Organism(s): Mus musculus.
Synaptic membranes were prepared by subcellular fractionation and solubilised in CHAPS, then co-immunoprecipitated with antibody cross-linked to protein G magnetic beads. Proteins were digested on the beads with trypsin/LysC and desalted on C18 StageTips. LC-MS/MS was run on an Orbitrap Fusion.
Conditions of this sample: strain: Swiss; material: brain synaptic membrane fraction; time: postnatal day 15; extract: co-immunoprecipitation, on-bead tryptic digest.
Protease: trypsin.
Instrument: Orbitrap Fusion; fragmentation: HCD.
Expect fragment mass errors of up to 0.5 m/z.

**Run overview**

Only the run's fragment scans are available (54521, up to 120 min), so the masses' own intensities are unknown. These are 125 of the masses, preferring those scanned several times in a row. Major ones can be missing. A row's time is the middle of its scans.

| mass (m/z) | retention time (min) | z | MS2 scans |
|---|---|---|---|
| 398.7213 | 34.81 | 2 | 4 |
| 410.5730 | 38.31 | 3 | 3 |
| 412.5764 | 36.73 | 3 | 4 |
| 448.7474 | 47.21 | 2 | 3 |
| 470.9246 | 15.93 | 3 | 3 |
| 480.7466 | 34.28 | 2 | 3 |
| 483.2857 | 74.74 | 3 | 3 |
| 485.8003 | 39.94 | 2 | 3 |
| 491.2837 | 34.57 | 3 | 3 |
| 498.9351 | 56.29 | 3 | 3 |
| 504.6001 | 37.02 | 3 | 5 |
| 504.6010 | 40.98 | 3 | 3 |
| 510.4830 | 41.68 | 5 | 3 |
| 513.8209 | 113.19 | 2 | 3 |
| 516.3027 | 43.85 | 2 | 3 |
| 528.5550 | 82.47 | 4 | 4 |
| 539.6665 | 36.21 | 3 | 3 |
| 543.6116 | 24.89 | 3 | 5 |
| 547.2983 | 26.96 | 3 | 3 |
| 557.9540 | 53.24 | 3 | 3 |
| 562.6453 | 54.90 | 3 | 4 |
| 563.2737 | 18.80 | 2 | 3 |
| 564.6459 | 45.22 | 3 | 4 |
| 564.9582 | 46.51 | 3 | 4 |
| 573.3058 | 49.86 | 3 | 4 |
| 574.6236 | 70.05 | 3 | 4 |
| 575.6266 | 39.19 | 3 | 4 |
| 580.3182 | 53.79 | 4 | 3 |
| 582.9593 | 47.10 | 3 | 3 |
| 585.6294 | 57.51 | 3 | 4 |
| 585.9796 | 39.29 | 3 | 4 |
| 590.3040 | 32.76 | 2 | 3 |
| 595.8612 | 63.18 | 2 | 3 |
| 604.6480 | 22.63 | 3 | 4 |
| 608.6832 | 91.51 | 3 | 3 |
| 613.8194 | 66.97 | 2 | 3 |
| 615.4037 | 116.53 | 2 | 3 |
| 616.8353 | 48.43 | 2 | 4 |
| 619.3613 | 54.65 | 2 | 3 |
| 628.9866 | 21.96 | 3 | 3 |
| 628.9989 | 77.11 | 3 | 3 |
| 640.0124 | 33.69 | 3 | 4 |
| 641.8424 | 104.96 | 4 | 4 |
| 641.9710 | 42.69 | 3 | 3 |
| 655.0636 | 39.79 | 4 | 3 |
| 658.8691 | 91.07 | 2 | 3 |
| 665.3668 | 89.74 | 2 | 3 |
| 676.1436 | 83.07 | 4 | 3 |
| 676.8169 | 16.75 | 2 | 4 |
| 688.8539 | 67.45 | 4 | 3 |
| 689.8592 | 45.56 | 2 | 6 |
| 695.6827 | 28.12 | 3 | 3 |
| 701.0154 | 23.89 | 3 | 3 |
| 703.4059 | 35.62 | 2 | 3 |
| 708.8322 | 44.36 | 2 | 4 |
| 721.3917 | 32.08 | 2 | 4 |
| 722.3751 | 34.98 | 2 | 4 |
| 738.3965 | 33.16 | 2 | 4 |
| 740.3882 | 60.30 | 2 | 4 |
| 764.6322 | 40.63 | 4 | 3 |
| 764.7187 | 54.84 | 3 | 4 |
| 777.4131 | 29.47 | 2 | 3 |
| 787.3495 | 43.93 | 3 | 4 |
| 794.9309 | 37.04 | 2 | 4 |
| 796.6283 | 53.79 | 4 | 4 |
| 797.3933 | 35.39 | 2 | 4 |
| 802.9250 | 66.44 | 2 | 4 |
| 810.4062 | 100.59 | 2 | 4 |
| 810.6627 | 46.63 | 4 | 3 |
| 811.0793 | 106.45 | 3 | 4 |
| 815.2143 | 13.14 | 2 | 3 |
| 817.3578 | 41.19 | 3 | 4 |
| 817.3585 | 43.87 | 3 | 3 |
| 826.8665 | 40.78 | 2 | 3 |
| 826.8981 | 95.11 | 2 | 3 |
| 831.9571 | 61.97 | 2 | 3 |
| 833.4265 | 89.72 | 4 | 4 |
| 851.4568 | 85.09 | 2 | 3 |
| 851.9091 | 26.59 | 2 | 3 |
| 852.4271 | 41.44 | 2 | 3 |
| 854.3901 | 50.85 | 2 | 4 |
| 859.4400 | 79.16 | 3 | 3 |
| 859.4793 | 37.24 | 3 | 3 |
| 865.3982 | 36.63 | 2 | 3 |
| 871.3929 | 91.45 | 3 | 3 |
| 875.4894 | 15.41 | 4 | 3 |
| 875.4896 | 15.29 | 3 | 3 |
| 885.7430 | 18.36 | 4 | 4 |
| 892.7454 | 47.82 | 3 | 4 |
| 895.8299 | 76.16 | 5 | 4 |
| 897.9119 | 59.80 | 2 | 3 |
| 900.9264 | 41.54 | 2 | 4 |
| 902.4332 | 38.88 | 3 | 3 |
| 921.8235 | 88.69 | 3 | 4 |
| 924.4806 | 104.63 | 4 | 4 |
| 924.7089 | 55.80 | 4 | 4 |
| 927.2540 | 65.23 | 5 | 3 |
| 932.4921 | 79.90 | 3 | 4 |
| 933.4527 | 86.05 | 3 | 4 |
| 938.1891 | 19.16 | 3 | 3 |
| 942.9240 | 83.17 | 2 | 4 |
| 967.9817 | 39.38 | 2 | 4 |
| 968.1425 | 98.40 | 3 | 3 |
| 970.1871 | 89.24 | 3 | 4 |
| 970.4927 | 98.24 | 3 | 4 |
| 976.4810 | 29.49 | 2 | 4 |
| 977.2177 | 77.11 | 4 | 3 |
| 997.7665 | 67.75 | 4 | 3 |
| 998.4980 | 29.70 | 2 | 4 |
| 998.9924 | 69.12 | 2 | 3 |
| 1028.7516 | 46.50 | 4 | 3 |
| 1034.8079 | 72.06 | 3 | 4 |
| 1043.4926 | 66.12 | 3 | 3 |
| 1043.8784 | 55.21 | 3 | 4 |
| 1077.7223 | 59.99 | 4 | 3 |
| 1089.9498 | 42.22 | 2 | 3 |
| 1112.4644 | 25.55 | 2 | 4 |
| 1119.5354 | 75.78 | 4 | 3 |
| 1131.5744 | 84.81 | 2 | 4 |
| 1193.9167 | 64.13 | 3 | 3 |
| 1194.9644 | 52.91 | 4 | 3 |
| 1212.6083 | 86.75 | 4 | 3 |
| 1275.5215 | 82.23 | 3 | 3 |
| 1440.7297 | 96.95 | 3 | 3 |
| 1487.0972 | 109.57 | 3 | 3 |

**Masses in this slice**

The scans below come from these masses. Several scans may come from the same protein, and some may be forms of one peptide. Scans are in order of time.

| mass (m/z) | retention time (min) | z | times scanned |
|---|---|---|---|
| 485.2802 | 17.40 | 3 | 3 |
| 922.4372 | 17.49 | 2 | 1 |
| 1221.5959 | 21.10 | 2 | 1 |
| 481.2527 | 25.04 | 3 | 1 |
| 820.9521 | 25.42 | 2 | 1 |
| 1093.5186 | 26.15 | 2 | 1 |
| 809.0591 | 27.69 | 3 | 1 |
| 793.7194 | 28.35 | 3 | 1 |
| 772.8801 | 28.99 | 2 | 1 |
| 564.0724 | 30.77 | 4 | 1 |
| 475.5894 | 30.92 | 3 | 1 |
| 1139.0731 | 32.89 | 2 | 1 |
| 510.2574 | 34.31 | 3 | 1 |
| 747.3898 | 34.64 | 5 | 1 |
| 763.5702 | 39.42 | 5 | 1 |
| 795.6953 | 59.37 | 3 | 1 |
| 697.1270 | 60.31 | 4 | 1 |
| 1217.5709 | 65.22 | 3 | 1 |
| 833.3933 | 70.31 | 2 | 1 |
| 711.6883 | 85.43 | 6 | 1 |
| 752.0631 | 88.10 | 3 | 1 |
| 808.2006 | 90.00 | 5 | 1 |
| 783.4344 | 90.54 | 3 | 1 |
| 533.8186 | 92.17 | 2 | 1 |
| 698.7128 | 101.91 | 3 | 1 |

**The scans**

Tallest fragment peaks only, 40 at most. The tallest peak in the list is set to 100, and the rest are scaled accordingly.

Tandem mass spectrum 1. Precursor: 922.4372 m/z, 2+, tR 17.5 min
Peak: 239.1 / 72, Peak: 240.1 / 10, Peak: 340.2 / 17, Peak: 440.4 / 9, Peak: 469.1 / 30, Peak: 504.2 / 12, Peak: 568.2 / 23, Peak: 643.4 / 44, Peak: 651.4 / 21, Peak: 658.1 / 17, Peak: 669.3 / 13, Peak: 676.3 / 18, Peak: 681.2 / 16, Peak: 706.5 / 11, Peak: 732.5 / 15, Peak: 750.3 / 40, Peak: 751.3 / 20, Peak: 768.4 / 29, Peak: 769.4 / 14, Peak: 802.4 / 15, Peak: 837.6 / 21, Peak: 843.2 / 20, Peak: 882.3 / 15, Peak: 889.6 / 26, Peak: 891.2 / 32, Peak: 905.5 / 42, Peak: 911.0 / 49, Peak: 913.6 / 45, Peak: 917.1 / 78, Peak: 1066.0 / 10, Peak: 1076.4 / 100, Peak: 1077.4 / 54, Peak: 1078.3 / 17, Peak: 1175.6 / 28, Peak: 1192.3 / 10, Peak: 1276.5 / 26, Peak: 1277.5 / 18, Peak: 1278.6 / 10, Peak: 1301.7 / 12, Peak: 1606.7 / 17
Identified fragments: y4 504.2 | y6 676.3 | y10 1076.4 | y11 1175.6 | y12 1276.5 | b2 239.1 | b3 340.2 | b4 469.1 | b5 568.2 | b6 669.3 | b7 768.4 | b6-H2O 651.4 | b7-H2O 750.3 | p-H2O++ 913.6 | b7-H2O isotope 751.3 | b7 isotope 769.4 | y10 isotope 1077.4 | y12 isotope 1277.5
Best hit: THTEVTVPTSN[+0.9840]GDQTQK
Conf.: 0.95

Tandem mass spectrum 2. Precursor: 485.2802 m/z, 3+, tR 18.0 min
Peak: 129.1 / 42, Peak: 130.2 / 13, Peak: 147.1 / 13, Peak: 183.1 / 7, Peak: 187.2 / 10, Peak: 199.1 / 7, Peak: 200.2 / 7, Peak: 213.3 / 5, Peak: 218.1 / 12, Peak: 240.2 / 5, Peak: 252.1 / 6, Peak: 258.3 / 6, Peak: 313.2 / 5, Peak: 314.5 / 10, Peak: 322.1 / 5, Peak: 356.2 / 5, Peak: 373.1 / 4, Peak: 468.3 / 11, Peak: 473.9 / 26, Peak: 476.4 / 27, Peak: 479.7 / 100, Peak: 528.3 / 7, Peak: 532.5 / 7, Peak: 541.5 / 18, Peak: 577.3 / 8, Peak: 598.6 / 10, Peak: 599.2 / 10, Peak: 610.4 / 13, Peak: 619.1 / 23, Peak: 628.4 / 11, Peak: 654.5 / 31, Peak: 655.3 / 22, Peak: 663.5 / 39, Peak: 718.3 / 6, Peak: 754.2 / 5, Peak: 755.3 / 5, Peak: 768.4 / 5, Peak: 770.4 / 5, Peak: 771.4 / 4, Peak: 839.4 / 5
Identified fragments: y1 147.1 | y2 218.1 | y5 541.5 | y6 628.4 | y11++ 599.2 | y12++ 663.5 | b11++ 619.1 | b12++ 654.5 | y3-H2O 313.2 | b2-NH3 240.2 | y1-H2O or b2++ 129.1
Best hit: QQLEDIVSPILAK
Conf.: 0.99

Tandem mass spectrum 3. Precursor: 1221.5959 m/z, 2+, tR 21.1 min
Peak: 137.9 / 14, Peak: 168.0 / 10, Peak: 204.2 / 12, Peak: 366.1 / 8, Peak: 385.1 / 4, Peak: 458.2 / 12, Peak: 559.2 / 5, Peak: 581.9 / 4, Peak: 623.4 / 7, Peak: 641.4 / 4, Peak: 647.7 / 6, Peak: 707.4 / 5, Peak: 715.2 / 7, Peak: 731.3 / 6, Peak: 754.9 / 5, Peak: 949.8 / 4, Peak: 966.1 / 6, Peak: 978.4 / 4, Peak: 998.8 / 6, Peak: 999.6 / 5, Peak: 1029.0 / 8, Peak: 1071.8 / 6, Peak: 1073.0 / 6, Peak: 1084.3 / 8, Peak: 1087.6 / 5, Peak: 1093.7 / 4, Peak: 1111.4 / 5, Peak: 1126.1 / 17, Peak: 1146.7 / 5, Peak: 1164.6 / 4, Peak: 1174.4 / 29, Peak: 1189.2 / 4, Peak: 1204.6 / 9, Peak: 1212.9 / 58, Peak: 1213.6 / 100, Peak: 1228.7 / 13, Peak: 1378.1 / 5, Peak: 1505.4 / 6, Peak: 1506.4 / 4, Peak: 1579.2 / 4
Identified fragments: y4 458.2 | y5 559.2 | y7 731.3 | y11 1146.7 | y20++ 1029.0 | y21++ 1093.7 | b11-NH3 1164.6 | p-H2O++ 1212.9
Best hit: QKEAGLSQSHDDLSNTTATPSVR
Conf.: 0.90

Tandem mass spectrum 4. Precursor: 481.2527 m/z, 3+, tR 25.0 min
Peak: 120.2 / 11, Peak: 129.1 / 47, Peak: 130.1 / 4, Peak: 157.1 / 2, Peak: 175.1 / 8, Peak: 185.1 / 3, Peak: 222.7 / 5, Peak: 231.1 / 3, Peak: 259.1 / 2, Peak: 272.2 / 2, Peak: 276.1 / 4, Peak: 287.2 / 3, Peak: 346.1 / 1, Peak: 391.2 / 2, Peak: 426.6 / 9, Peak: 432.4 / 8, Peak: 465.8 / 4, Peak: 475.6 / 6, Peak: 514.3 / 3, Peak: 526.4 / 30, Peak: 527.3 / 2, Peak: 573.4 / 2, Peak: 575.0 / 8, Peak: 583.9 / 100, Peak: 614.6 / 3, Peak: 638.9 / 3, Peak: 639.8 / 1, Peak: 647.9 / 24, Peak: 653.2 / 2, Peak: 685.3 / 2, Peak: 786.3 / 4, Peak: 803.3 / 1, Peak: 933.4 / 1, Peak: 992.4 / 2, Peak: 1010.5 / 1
Identified fragments: y1 175.1 | y3++ 222.7 | y4 573.4 | y4++ 287.2 | y6 803.3 | y8++ 526.4 | y9++ 583.9 | y10++ 647.9 | y10+++ 432.4 | b2 276.1 | b3 391.2 | y1-H2O 157.1 | y5-NH3 685.3 | y6-NH3 786.3 | y9-H2O++ 575.0 | y10-H2O++ 638.9 | b2-NH3 259.1 | imm F 120.2
Best hit: FKDTFTEELRR
Conf.: 0.99

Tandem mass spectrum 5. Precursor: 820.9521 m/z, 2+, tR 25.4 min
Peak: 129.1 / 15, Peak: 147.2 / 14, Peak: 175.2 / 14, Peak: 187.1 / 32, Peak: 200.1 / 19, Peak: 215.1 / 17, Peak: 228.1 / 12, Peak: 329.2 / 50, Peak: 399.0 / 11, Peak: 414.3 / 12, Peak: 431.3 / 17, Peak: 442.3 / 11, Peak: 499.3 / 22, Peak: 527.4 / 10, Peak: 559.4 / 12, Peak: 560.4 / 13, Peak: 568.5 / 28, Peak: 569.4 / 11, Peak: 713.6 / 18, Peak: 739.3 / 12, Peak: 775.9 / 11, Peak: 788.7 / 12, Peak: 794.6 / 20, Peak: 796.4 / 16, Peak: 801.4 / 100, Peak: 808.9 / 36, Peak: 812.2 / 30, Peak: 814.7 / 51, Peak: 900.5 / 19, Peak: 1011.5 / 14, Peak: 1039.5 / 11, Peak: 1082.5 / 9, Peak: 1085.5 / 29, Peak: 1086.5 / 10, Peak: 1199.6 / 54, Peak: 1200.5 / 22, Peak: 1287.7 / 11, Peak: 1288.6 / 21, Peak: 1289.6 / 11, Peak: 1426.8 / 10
Identified fragments: y1 147.2 | y4 431.3 | y8 801.4 | y9 900.5 | y11 1085.5 | y12 1199.6 | y14 1426.8 | b2 215.1 | b3 329.2 | b4 442.3 | y1-H2O 129.1 | y10-NH3 1011.5 | a2 187.1 | a4 or y4-NH3 414.3 | p-H2O++ 812.2 | y11 isotope 1086.5 | y12 isotope 1200.5
Best hit: TLNINGQVPTGDGVKK
Conf.: 0.99

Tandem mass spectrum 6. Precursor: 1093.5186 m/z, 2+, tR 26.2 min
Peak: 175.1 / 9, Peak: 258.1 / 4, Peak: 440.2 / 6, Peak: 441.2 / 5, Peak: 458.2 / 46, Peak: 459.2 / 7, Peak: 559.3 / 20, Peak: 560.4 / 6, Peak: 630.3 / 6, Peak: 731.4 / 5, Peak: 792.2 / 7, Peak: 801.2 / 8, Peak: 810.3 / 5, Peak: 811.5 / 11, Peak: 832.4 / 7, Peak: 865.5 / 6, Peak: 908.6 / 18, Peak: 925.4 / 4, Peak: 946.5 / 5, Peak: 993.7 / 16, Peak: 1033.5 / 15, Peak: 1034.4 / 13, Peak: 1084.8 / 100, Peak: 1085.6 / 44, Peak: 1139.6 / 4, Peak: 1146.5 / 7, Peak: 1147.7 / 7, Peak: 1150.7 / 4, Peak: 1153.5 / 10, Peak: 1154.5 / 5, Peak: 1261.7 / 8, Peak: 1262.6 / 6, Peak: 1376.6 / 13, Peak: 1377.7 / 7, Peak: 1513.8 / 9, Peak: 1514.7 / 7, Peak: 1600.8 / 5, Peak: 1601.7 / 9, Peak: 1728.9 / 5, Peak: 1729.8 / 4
Relative to scan 3, this peptide measures about 256.15 Da lighter. Shared peaks include scan 3's y5, y7 and y11.
Identified fragments: y1 175.1 | y5 559.3 | y6 630.3 | y7 731.4 | y8 832.4 | y9 946.5 | y10 1033.5 | y11 1146.5 | y12 1261.7 | y13 1376.6 | y14 1513.8 | y15 1600.8 | y15++ 801.2 | y17++ 908.6 | y19++ 993.7 | b3 258.1 | b8 810.3 | b9 925.4 | b11 1153.5 | b5-H2O 440.2 | b5 or y4 458.2 | p-H2O++ 1084.8 | y5 isotope 560.4 | b11 isotope 1154.5 | y12 isotope 1262.6 | y13 isotope 1377.7 | y14 isotope 1514.7
Best hit: EAGLSQSHDDLSNTTATPSVR
Conf.: 0.99

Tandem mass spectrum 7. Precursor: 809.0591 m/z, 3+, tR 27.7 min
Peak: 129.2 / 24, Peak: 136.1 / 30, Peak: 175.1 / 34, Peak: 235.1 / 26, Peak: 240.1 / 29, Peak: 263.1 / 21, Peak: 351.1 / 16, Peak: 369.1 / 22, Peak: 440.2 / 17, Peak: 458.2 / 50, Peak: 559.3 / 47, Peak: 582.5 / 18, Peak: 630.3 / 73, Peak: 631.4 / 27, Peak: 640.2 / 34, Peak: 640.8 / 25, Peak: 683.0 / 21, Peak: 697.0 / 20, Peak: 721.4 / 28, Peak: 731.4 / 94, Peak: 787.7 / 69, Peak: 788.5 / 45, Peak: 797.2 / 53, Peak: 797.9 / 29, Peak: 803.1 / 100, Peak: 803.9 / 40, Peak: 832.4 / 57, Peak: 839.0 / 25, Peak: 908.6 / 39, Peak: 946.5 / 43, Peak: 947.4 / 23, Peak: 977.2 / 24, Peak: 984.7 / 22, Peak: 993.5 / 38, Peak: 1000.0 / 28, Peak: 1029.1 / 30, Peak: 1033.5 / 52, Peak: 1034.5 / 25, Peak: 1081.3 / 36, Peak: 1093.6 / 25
Against scan 3, this peptide measures about 17.02 Da lighter. The peaks in common include that scan's y4, y5, y7, y20++ and y21++.
Identified fragments: y1 175.1 | y4 458.2 | y5 559.3 | y6 630.3 | y7 731.4 | y8 832.4 | y9 946.5 | y10 1033.5 | y17++ 908.6 | y19++ 993.5 | y20++ 1029.1 | y21++ 1093.6 | b2 240.1 | b3 369.1 | b4 440.2 | b12++ 640.2 | b13++ 697.0 | b15++ 797.2 | b3-H2O 351.1 | b16-H2O++ 839.0 | b19++ or y19-H2O++ 984.7 | p-H2O+++ 803.1 | y9 isotope 947.4 | y10 isotope 1034.5
Best hit: [-17.0265]-QKEAGLSQSHDDLSNTTATPSVR
Conf.: 0.99

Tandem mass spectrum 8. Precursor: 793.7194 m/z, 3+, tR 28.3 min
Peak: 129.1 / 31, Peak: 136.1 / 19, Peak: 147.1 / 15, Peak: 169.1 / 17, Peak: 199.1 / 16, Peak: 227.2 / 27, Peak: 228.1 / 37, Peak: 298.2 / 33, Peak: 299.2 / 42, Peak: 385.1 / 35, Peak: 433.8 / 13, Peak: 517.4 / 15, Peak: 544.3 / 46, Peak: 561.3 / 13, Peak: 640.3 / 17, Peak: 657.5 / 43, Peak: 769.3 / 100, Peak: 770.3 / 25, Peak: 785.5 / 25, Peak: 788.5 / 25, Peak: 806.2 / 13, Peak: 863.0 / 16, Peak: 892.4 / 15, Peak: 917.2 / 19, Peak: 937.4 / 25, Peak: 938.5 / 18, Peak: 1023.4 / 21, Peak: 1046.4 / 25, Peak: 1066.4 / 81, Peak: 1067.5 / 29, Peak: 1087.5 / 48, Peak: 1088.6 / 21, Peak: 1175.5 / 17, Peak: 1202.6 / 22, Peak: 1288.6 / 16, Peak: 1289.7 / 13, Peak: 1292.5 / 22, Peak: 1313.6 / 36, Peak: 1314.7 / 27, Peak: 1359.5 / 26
Identified fragments: y1 147.1 | y9 1087.5 | y9++ 544.3 | y11 1313.6 | y11++ 657.5 | y14++ 806.2 | b6 640.3 | b7 769.3 | b7++ 385.1 | b8++ 433.8 | b9 937.4 | b10 1066.4 | b12 1292.5 | a1 or y1-H2O 129.1 | b7 isotope 770.3 | b9 isotope 938.5 | b10 isotope 1067.5 | y9 isotope 1088.6 | y11 isotope 1314.7
Best hit: RGEEPAEPAEPEPTEAWKVEK
Conf.: 0.90

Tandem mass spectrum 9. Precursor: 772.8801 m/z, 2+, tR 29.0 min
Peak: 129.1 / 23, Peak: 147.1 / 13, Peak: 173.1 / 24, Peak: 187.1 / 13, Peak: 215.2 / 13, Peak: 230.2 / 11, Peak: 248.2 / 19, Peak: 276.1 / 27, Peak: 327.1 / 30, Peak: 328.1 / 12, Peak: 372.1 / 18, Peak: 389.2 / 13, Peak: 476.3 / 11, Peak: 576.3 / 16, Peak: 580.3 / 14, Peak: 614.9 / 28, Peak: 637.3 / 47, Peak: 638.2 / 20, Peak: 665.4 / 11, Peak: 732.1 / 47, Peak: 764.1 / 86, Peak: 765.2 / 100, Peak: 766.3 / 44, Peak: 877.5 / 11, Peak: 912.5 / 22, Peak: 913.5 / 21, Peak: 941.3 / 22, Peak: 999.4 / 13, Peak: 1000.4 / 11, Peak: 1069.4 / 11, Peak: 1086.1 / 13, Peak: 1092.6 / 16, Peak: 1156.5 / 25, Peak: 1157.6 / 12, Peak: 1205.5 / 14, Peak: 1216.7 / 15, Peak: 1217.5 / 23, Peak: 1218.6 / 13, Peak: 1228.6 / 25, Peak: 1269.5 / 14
Identified fragments: y1 147.1 | y5 665.4 | y7 941.3 | y8 1069.4 | y9 1156.5 | y10 1269.5 | b2 276.1 | b3 389.2 | b4 476.3 | y1-H2O 129.1 | a2 248.2 | a5 576.3 | a8 999.4 | b3-NH3 or y3-H2O 372.1 | p-H2O++ 764.1 | y9 isotope 1157.6
Best hit: QFLSQFEM[+15.9949]QSRK
Conf.: 0.99

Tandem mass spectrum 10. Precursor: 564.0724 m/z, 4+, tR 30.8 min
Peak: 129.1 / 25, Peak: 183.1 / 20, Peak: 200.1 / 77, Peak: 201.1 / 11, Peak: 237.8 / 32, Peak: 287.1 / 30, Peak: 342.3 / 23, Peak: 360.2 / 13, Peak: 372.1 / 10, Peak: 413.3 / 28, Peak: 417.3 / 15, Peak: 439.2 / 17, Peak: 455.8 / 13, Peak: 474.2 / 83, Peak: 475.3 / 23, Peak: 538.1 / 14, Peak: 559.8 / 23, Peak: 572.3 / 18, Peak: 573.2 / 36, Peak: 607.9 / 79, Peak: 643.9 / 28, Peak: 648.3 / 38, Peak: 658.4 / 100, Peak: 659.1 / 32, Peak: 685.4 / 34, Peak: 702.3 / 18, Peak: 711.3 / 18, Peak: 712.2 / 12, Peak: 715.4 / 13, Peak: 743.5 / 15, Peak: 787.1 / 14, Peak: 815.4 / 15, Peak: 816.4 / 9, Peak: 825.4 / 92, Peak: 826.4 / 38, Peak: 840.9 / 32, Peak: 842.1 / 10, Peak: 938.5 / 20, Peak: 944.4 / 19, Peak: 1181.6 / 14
Identified fragments: none
Best hit: no confident match

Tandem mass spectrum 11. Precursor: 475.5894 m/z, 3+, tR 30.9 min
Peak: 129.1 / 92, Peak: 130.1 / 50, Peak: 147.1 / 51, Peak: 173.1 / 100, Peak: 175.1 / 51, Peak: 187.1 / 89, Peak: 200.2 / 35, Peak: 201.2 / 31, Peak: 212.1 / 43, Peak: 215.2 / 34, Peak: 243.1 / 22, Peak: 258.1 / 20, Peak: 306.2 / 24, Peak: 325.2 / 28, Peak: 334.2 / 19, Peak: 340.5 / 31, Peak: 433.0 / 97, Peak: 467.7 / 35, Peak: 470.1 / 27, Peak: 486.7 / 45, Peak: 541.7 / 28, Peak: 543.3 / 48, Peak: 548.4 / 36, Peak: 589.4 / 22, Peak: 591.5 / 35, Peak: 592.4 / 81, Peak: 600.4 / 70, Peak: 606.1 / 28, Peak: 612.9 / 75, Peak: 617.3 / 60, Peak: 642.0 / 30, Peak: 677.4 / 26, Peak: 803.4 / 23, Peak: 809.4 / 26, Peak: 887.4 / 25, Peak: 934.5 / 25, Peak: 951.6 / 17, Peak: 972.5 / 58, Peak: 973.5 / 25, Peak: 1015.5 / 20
Identified fragments: y1 147.1 | y6 809.4 | y7 972.5 | y7++ 486.7 | y7+++ 325.2 | y8++ 543.3 | y9++ 600.4 | y10+++ 433.0 | y11++ 677.4 | b2 129.1 | y7 isotope 973.5
Best hit: AGPNIYELRTYK
Conf.: 0.99

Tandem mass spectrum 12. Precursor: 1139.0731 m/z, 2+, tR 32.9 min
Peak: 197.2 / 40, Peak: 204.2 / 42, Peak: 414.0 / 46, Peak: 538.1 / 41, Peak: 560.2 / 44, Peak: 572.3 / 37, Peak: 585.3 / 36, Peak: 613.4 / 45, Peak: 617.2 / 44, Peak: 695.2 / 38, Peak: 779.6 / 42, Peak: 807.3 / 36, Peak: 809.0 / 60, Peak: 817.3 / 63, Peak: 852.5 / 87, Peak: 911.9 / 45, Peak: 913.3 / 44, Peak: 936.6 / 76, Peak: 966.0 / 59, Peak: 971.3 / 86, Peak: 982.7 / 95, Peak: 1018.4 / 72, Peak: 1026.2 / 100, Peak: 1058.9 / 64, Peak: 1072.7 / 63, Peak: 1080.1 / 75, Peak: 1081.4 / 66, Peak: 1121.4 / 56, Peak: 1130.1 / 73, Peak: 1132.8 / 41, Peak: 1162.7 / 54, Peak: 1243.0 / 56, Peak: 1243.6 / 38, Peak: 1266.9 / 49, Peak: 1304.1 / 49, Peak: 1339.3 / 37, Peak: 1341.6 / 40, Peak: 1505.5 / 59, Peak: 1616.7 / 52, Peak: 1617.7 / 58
Identified fragments: y4 560.2 | y5 617.2 | y7 817.3 | y10 1162.7 | y14 1616.7 | y14++ 809.0 | y15++ 852.5 | y17++ 982.7 | y18++ 1026.2 | p-H2O++ 1130.1 | y14 isotope 1617.7
Best hit: LLSPYSPQTQETDSIGQKER
Conf.: 0.90

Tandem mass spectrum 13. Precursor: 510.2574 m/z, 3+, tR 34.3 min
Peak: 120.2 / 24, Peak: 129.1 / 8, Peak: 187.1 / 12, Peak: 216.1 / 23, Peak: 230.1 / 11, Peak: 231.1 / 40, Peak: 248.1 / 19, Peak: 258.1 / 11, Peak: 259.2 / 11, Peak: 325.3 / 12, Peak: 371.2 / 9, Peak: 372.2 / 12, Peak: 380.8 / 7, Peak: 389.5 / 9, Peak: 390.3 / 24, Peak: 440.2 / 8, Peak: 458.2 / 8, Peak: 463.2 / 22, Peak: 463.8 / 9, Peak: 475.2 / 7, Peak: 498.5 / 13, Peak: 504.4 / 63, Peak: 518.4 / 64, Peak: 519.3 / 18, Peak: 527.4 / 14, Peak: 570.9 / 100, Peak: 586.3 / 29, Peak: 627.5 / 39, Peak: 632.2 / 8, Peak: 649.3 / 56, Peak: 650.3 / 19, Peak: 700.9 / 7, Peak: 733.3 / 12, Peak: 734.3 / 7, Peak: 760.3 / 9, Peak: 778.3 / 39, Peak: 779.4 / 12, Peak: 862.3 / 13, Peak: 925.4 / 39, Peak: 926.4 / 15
Identified fragments: y3 390.3 | y4 518.4 | y5 649.3 | y5++ 325.3 | y6 778.3 | y6++ 389.5 | y7 925.4 | y7++ 463.2 | y8++ 527.4 | y9++ 570.9 | y10++ 627.5 | y11++ 700.9 | y1-H2O 129.1 | y5-NH3 632.2 | b2-H2O 258.1 | b3-H2O 371.2 | b4-H2O 458.2 | b5-H2O 586.3 | b6-H2O 733.3 | a2 248.1 | b3-NH3 or y3-H2O 372.2 | p-H2O+++ 504.4 | imm F 120.2 | y4 isotope 519.3 | y5 isotope 650.3 | y6 isotope 779.4 | y7 isotope 926.4
Best hit: QFLSQFEMQSRK
Conf.: 0.99

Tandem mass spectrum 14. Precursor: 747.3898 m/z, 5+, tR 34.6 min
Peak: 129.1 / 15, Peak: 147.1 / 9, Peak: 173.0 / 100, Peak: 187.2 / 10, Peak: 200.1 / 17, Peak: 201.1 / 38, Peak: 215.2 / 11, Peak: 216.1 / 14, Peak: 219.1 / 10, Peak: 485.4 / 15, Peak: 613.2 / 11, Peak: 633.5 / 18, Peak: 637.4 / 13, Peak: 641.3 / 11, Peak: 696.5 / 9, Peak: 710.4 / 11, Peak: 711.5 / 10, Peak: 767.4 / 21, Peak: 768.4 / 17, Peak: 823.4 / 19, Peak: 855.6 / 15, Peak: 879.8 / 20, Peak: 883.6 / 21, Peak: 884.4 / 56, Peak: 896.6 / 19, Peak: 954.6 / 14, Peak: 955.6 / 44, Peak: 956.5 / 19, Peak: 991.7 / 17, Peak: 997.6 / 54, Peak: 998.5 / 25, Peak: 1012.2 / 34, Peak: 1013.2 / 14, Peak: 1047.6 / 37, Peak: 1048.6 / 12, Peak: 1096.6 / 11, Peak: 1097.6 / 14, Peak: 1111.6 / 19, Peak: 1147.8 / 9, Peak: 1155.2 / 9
Identified fragments: y1 147.1 | y4 485.4 | y7 710.4 | y8 767.4 | y9 896.6 | y10 997.6 | y11 1096.6 | y33+++ 1097.6 | b2 201.1 | b4++ 187.2 | b24++ 1147.8 | b27+++ 879.8 | y1-H2O 129.1 | a2 173.0 | y10 isotope 998.5
Best hit: SLDGAAAAESTDRSPRPTSAPAIAQSQVTEGPGAPIKK
Conf.: 0.90

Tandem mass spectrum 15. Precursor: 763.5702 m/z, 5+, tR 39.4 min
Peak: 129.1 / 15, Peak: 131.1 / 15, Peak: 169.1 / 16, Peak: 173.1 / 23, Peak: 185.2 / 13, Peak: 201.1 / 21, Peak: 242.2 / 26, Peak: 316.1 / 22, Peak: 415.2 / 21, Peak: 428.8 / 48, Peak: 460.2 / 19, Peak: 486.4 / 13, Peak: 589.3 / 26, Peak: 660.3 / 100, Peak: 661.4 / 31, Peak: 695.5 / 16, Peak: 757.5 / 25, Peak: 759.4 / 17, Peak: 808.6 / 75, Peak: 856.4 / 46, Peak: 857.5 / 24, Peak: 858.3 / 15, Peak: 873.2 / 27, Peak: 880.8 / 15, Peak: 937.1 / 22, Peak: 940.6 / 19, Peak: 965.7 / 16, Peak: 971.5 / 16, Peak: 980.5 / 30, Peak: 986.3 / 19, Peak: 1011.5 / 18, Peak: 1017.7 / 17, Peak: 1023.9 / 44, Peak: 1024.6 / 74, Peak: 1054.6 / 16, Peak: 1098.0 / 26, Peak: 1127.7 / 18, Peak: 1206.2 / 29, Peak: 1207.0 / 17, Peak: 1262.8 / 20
Identified fragments: y4 460.2 | y5 589.3 | y6 660.3 | y7 759.4 | y8 856.4 | y8++ 428.8 | y9 971.5 | y9++ 486.4 | y27+++ 940.6 | b18++ 880.8 | b29+++ 986.3 | b3-H2O 316.1 | b4-H2O 415.2 | y30+++ or y19-H2O++ 1017.7 | y6 isotope 661.4 | y8 isotope 857.5
Best hit: MTTVLSESSGPSNASHSSSRESHLSNGLDPVAETAIR picked at isotope +2
Conf.: 0.85

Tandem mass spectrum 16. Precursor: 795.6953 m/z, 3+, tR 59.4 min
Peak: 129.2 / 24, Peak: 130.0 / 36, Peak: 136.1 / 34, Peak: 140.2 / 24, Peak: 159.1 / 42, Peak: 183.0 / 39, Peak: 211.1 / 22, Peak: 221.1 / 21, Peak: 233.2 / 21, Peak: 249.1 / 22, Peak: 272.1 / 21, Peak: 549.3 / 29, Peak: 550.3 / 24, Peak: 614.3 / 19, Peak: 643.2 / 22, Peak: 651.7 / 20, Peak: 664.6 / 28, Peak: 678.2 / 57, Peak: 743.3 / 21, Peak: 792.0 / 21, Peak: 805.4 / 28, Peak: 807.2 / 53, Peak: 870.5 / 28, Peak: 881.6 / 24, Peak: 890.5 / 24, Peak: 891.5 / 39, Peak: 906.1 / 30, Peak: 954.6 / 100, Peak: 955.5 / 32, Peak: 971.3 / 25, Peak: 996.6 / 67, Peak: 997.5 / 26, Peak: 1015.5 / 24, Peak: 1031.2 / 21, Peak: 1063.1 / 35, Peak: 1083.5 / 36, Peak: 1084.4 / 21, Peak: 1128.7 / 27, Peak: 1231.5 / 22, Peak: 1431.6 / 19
Identified fragments: y4 549.3 | y5 678.2 | y6 807.2 | y7 954.6 | y8 1083.5 | y18++ 1063.1 | y19++ 1128.7 | b7 805.4 | b9 1015.5 | b11 1231.5 | b12++ 651.7 | b13 1431.6 | y2-NH3 272.1 | y17-H2O++ 996.6 | a2 233.2 | b12-H2O++ or b12-NH3++ 643.2 | y7 isotope 955.5 | y8 isotope 1084.4
Best hit: EMDTARTPLSEAEFEEIM[+15.9949]NR
Conf.: 0.99

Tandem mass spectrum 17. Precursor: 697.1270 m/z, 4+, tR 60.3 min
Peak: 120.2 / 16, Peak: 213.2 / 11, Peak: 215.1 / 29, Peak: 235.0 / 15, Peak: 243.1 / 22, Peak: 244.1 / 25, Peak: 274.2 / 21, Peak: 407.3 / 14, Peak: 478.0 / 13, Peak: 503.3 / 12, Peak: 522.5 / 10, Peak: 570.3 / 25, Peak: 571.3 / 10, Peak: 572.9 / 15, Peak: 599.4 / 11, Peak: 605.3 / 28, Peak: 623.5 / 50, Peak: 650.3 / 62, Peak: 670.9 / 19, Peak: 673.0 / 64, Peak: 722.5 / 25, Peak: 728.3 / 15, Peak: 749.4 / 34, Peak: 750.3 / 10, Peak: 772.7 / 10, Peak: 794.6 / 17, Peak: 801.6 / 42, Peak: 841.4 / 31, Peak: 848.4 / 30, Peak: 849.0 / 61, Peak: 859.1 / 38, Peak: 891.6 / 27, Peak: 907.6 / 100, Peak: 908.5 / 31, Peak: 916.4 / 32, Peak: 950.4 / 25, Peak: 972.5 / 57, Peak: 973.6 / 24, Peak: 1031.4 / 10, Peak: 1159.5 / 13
Identified fragments: y9++ 522.5 | y11++ 623.5 | y12++ 673.0 | y13++ 722.5 | y15++ 801.6 | y16++ 859.1 | y17++ 907.6 | y17+++ 605.3 | y24+++ 891.6 | b2 243.1 | b6 728.3 | b7 841.4 | b8 972.5 | a2 215.1 | y21+++ or y14++ 772.7 | b8 isotope 973.6
Best hit: IELDRTIMPDGTVVTTVTTVQSRPR
Conf.: 0.99

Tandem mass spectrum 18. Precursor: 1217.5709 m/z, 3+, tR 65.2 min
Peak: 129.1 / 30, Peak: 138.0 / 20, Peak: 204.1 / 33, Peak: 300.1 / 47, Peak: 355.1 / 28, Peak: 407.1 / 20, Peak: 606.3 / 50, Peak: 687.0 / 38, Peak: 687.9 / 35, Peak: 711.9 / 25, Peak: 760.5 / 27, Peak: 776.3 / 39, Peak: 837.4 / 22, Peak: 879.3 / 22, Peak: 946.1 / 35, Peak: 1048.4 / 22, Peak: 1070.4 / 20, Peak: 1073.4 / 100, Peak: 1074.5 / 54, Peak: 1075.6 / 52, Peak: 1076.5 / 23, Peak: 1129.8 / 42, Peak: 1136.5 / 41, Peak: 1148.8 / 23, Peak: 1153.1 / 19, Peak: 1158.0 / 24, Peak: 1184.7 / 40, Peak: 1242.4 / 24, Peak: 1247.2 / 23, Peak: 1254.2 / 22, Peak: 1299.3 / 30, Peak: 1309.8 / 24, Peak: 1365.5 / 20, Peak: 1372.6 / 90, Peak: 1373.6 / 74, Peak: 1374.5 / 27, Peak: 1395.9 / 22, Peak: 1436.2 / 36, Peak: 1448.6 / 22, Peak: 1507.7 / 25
Identified fragments: y6 606.3 | y13 1372.6 | y13++ 687.0 | y14++ 760.5 | b7 776.3 | y10 or y20++ 1073.4 | y13 isotope 1373.6
Best hit: INSSVKFPSGNTVDGYSSSDSFPSDPEQIGSSVTR picked at isotope +2
Conf.: 0.60

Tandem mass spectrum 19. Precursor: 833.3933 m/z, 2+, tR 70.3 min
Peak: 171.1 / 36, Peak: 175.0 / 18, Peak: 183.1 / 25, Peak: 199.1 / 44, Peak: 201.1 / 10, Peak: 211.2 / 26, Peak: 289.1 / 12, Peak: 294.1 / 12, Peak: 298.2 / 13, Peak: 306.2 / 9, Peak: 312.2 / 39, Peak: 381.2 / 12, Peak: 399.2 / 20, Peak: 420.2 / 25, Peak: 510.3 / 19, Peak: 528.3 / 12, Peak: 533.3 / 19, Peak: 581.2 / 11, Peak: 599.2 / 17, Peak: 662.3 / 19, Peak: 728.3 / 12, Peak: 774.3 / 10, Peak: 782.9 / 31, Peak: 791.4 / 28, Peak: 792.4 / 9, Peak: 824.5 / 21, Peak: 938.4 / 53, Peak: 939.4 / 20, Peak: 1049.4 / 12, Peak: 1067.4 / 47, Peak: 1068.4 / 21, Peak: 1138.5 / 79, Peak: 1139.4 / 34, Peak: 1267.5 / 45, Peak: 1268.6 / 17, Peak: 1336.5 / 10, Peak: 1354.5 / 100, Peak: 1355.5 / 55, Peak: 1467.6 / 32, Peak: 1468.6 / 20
Identified fragments: y1 175.0 | y2 289.1 | y3 420.2 | y4 533.3 | y5 662.3 | y6 791.4 | y7 938.4 | y8 1067.4 | y9 1138.5 | y10 1267.5 | y11 1354.5 | y12 1467.6 | y13++ 782.9 | b2 199.1 | b3 312.2 | b4 399.2 | b5 528.3 | b6 599.2 | b7 728.3 | y6-NH3 774.3 | y8-H2O 1049.4 | y11-H2O 1336.5 | b3-H2O 294.1 | b4-H2O 381.2 | b5-H2O 510.3 | b6-H2O 581.2 | a2 171.1 | p-H2O++ 824.5 | y6 isotope 792.4 | y7 isotope 939.4 | y8 isotope 1068.4 | y9 isotope 1139.4 | y10 isotope 1268.6 | y11 isotope 1355.5 | y12 isotope 1468.6
Best hit: TPLSEAEFEEIMNR
Conf.: 0.99

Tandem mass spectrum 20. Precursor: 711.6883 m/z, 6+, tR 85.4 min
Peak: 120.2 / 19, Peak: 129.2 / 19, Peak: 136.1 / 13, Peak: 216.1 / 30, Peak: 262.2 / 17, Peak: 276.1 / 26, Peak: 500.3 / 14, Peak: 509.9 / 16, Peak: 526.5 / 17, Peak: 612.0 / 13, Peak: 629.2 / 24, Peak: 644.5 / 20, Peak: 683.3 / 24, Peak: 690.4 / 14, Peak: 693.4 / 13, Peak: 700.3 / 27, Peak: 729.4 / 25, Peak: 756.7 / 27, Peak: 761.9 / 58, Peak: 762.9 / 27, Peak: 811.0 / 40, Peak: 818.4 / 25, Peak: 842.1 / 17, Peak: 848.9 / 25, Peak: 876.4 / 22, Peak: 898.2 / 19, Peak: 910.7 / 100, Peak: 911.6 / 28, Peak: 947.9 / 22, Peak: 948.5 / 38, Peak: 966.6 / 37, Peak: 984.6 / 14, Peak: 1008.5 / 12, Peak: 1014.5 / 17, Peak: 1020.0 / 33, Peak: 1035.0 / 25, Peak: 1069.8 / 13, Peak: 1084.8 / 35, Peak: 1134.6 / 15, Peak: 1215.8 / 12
Identified fragments: y2 276.1 | y5 690.4 | y8++ 509.9 | y14++ 898.2 | y15++ 966.6 | y16++ 1035.0 | y17++ 1084.8 | y18++ 1134.6 | y18+++ 756.7 | y19++ 1215.8 | y19+++ 811.0 | y22+++ 910.7 | y23+++ 948.5 | y25+++ 1020.0 | b4 500.3 | b5 629.2 | b6 700.3 | b6-NH3 683.3 | imm F 120.2 | imm Y 136.1
Best hit: QENQEAVGGFFSQIGELYVVHHLWAYKDLQSREETR picked at isotope +1
Conf.: 0.90

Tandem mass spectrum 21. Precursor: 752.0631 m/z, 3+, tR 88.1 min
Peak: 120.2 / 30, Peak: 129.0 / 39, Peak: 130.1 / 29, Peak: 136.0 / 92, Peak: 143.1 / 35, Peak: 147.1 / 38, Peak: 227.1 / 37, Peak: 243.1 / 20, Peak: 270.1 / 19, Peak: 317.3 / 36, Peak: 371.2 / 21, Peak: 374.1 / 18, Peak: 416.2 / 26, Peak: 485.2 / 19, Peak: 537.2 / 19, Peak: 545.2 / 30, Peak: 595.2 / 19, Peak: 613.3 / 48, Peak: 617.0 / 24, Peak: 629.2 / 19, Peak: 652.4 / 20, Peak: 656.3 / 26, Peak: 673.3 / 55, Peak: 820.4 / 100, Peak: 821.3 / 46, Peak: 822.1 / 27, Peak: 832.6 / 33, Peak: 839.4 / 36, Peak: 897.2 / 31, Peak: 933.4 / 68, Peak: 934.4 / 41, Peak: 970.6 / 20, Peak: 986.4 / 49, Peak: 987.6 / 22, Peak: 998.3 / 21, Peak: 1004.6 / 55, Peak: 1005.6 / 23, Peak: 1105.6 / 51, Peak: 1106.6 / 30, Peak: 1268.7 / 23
Identified fragments: y1 147.1 | y3 317.3 | y4 416.2 | y5 545.2 | y6 673.3 | y7 820.4 | y8 933.4 | y9 1004.6 | y10 1105.6 | y11 1268.7 | b2 243.1 | b3 371.2 | b5 613.3 | b7 839.4 | b8 986.4 | b17++ 998.3 | y1-H2O 129.0 | y6-NH3 656.3 | b10-H2O++ 617.0 | b11-H2O++ 652.4 | imm F 120.2 | imm Y 136.0 | y7 isotope 821.3 | y8 isotope 934.4 | b8 isotope 987.6 | y9 isotope 1005.6 | y10 isotope 1106.6
Best hit: NKQLEPEFYTALFQEVGLK
Conf.: 0.99

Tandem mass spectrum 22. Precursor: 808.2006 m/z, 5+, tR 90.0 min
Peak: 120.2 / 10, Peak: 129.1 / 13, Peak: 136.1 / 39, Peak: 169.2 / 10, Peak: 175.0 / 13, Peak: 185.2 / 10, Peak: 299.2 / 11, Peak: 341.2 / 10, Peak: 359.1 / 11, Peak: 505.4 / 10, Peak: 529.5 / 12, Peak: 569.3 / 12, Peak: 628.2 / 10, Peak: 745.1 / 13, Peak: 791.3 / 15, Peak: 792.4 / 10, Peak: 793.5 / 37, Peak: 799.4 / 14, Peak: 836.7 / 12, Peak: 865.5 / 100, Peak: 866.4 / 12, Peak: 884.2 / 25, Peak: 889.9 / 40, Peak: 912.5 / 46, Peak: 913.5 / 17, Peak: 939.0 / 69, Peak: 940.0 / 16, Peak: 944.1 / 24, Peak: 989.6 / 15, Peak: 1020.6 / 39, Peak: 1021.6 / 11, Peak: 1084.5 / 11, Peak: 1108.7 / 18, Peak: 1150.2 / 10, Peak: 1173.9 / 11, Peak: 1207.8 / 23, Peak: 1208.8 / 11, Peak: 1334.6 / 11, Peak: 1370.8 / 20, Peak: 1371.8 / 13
Identified fragments: y1 175.0 | y9 1084.5 | y14++ 793.5 | y16++ 865.5 | y17++ 939.0 | y18++ 1020.6 | y24++ 1334.6 | y24+++ 889.9 | y25+++ 944.1 | b7 799.4 | b8 912.5 | b9++ 505.4 | b10 1108.7 | b11 1207.8 | b12 1370.8 | imm F 120.2 | imm Y 136.1 | b8 isotope 913.5 | b11 isotope 1208.8 | b12 isotope 1371.8
Best hit: SLLDRLTIPVVYPDGTEQYFGSPSDMASTAEHIRDR
Conf.: 0.90

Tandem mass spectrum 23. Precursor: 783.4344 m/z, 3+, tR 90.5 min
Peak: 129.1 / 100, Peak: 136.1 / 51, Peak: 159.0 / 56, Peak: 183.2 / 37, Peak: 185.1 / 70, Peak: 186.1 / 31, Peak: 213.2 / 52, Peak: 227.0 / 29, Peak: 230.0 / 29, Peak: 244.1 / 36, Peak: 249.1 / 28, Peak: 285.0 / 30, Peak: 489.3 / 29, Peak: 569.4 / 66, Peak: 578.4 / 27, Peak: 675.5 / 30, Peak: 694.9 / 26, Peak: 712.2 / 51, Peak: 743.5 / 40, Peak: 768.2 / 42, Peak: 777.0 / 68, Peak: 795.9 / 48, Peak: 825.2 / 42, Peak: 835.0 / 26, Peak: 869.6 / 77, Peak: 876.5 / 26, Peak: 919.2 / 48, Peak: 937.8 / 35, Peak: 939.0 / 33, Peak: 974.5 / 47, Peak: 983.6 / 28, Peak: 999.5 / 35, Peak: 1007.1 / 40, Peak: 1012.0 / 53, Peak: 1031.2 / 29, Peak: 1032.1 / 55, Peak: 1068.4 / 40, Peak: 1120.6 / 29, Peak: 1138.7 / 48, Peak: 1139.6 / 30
Identified fragments: y6 743.5 | y10 1138.7 | y12++ 694.9 | y14++ 795.9 | y15++ 869.6 | y16++ 919.2 | y17++ 983.6 | y18++ 1012.0 | y18+++ 675.5 | y19++ 1068.4 | b2 213.2 | b19++ 1031.2 | a2 185.1 | imm Y 136.1 | y10 isotope 1139.6
Best hit: VILGEVFSDYSPAQVVVKELR
Conf.: 0.99

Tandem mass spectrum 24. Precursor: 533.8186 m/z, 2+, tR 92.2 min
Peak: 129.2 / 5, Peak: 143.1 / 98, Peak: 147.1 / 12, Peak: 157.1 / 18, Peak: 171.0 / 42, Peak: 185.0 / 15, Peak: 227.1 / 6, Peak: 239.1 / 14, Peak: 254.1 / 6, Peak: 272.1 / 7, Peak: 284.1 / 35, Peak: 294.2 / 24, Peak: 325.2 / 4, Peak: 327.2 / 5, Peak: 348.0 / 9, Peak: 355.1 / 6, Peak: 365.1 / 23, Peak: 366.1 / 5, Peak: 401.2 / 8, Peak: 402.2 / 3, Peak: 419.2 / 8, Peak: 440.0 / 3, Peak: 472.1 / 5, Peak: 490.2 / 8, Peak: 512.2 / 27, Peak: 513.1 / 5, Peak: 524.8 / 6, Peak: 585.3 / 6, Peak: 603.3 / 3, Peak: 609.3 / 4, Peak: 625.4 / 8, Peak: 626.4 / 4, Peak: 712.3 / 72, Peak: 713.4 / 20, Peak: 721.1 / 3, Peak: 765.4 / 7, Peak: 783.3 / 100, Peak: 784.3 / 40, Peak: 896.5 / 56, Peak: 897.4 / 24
Identified fragments: y1 147.1 | y2 294.2 | y3 365.1 | y4 512.2 | y5 625.4 | y6 712.3 | y7 783.3 | y8 896.5 | b2 171.0 | b3 284.1 | b4 355.1 | y1-H2O 129.2 | y7-H2O 765.4 | a2 143.1 | a4 327.2 | p-H2O++ 524.8 | y3 isotope 366.1 | y4 isotope 513.1 | y5 isotope 626.4 | y6 isotope 713.4 | y7 isotope 784.3 | y8 isotope 897.4
Best hit: GLLASLFAFK
Conf.: 0.99

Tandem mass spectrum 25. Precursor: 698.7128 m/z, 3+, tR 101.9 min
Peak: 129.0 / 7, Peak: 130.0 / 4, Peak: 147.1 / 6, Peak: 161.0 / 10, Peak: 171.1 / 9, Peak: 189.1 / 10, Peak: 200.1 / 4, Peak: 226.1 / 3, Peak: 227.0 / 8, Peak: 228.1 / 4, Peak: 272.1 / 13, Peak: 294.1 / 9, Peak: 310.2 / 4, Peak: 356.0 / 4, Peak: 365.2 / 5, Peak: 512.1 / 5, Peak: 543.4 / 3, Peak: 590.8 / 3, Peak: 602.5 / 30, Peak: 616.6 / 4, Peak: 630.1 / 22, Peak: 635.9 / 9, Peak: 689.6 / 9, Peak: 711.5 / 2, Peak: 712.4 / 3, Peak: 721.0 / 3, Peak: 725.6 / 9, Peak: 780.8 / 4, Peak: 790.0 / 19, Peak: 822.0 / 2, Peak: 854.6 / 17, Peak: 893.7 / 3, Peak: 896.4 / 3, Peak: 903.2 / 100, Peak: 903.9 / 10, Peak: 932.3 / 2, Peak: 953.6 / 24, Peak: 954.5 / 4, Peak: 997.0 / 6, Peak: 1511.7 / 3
Against scan 24, this peptide measures about 1027.49 Da heavier. Recurring here: scan 24's y1, y2, y3, y6 and y8.
Identified fragments: y1 147.1 | y2 294.1 | y3 365.2 | y6 712.4 | y8 896.4 | y13++ 689.6 | y14++ 725.6 | y15++ 790.0 | y16++ 854.6 | y17++ 903.2 | y17+++ 602.5 | y18++ 953.6 | y18+++ 635.9 | y19++ 997.0 | b2 189.1 | b11++ 543.4 | y1-H2O 129.0 | y18-H2O+++ 630.1 | b2-H2O 171.1 | b3-H2O 272.1 | b12-H2O++ 590.8 | a2 161.0
Best hit: TSTPEEAGVRGLLASLFAFK
Conf.: 0.99

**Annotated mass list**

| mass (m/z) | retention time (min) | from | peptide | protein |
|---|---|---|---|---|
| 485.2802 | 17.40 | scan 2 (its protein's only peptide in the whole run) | QQLEDIVSPILAK | Ankrd45 (rests on one peptide) |
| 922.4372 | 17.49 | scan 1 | THTEVTVPTSN[+0.9840]GDQTQK | Epb41 |
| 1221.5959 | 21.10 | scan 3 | QKEAGLSQSHDDLSNTTATPSVR | C2cd2l |
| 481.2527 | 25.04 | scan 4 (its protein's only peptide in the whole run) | FKDTFTEELRR | Ncbp2as2 (rests on one peptide) |
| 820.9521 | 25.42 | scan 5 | TLNINGQVPTGDGVKK | a variant or close relative of Epb41 |
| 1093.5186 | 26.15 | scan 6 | EAGLSQSHDDLSNTTATPSVR | C2cd2l |
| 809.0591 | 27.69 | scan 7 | [-17.0265]-QKEAGLSQSHDDLSNTTATPSVR | C2cd2l |
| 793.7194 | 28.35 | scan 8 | RGEEPAEPAEPEPTEAWKVEK | Epb41 |
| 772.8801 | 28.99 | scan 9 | QFLSQFEM[+15.9949]QSRK | Cpsf6 |
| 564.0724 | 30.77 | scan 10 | unknown | - |
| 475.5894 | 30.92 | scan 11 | AGPNIYELRTYK | Nipsnap1 |
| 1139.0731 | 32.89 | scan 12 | LLSPYSPQTQETDSIGQKER | Dip2b |
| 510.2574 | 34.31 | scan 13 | QFLSQFEMQSRK | Cpsf6 |
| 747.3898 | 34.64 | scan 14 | SLDGAAAAESTDRSPRPTSAPAIAQSQVTEGPGAPIKK | Epb41 |
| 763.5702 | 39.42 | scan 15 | MTTVLSESSGPSNASHSSSRESHLSNGLDPVAETAIR picked at isotope +2 | C2cd2l |
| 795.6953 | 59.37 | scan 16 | EMDTARTPLSEAEFEEIM[+15.9949]NR | Cpsf6 |
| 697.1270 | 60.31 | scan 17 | IELDRTIMPDGTVVTTVTTVQSRPR | C2cd2l |
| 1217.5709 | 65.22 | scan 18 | INSSVKFPSGNTVDGYSSSDSFPSDPEQIGSSVTR picked at isotope +2 (uncertain) | Reps1, if the peptide is right |
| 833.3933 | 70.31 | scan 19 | TPLSEAEFEEIMNR | Cpsf6 |
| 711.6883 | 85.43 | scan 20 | QENQEAVGGFFSQIGELYVVHHLWAYKDLQSREETR picked at isotope +1 | Nipsnap1 |
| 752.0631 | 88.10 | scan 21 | NKQLEPEFYTALFQEVGLK | Ralgapb |
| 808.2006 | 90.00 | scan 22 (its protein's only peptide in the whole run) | SLLDRLTIPVVYPDGTEQYFGSPSDMASTAEHIRDR | Sestd1 (rests on one peptide) |
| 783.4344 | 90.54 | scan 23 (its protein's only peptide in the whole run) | VILGEVFSDYSPAQVVVKELR | Lmtk3 (rests on one peptide) |
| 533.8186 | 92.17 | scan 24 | GLLASLFAFK | C2cd2l |
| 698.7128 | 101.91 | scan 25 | TSTPEEAGVRGLLASLFAFK | C2cd2l |

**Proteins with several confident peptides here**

- Scans 1, 5, 8 and 14: 4 peptides of Protein 4.1 (Epb41, P48193) or of its close relatives.
- Scans 3, 6, 7, 15, 17, 24 and 25: 6 peptides of Phospholipid transfer protein C2CD2L (C2cd2l, Q80X80). These scans cover residues 77-96, 433-457, 478-514 and 654-676 of its 706 residues.
- Scans 9, 13, 16 and 19: 3 peptides of Cleavage and polyadenylation specificity factor subunit 6 (Cpsf6, Q6NVF9). These scans cover residues 162-173 and 401-420 of its 551 residues.
- Scans 11 and 20: 2 peptides of Protein NipSnap homolog 1 (Nipsnap1, O55125). These scans cover residues 180-191 and 212-247 of its 284 residues.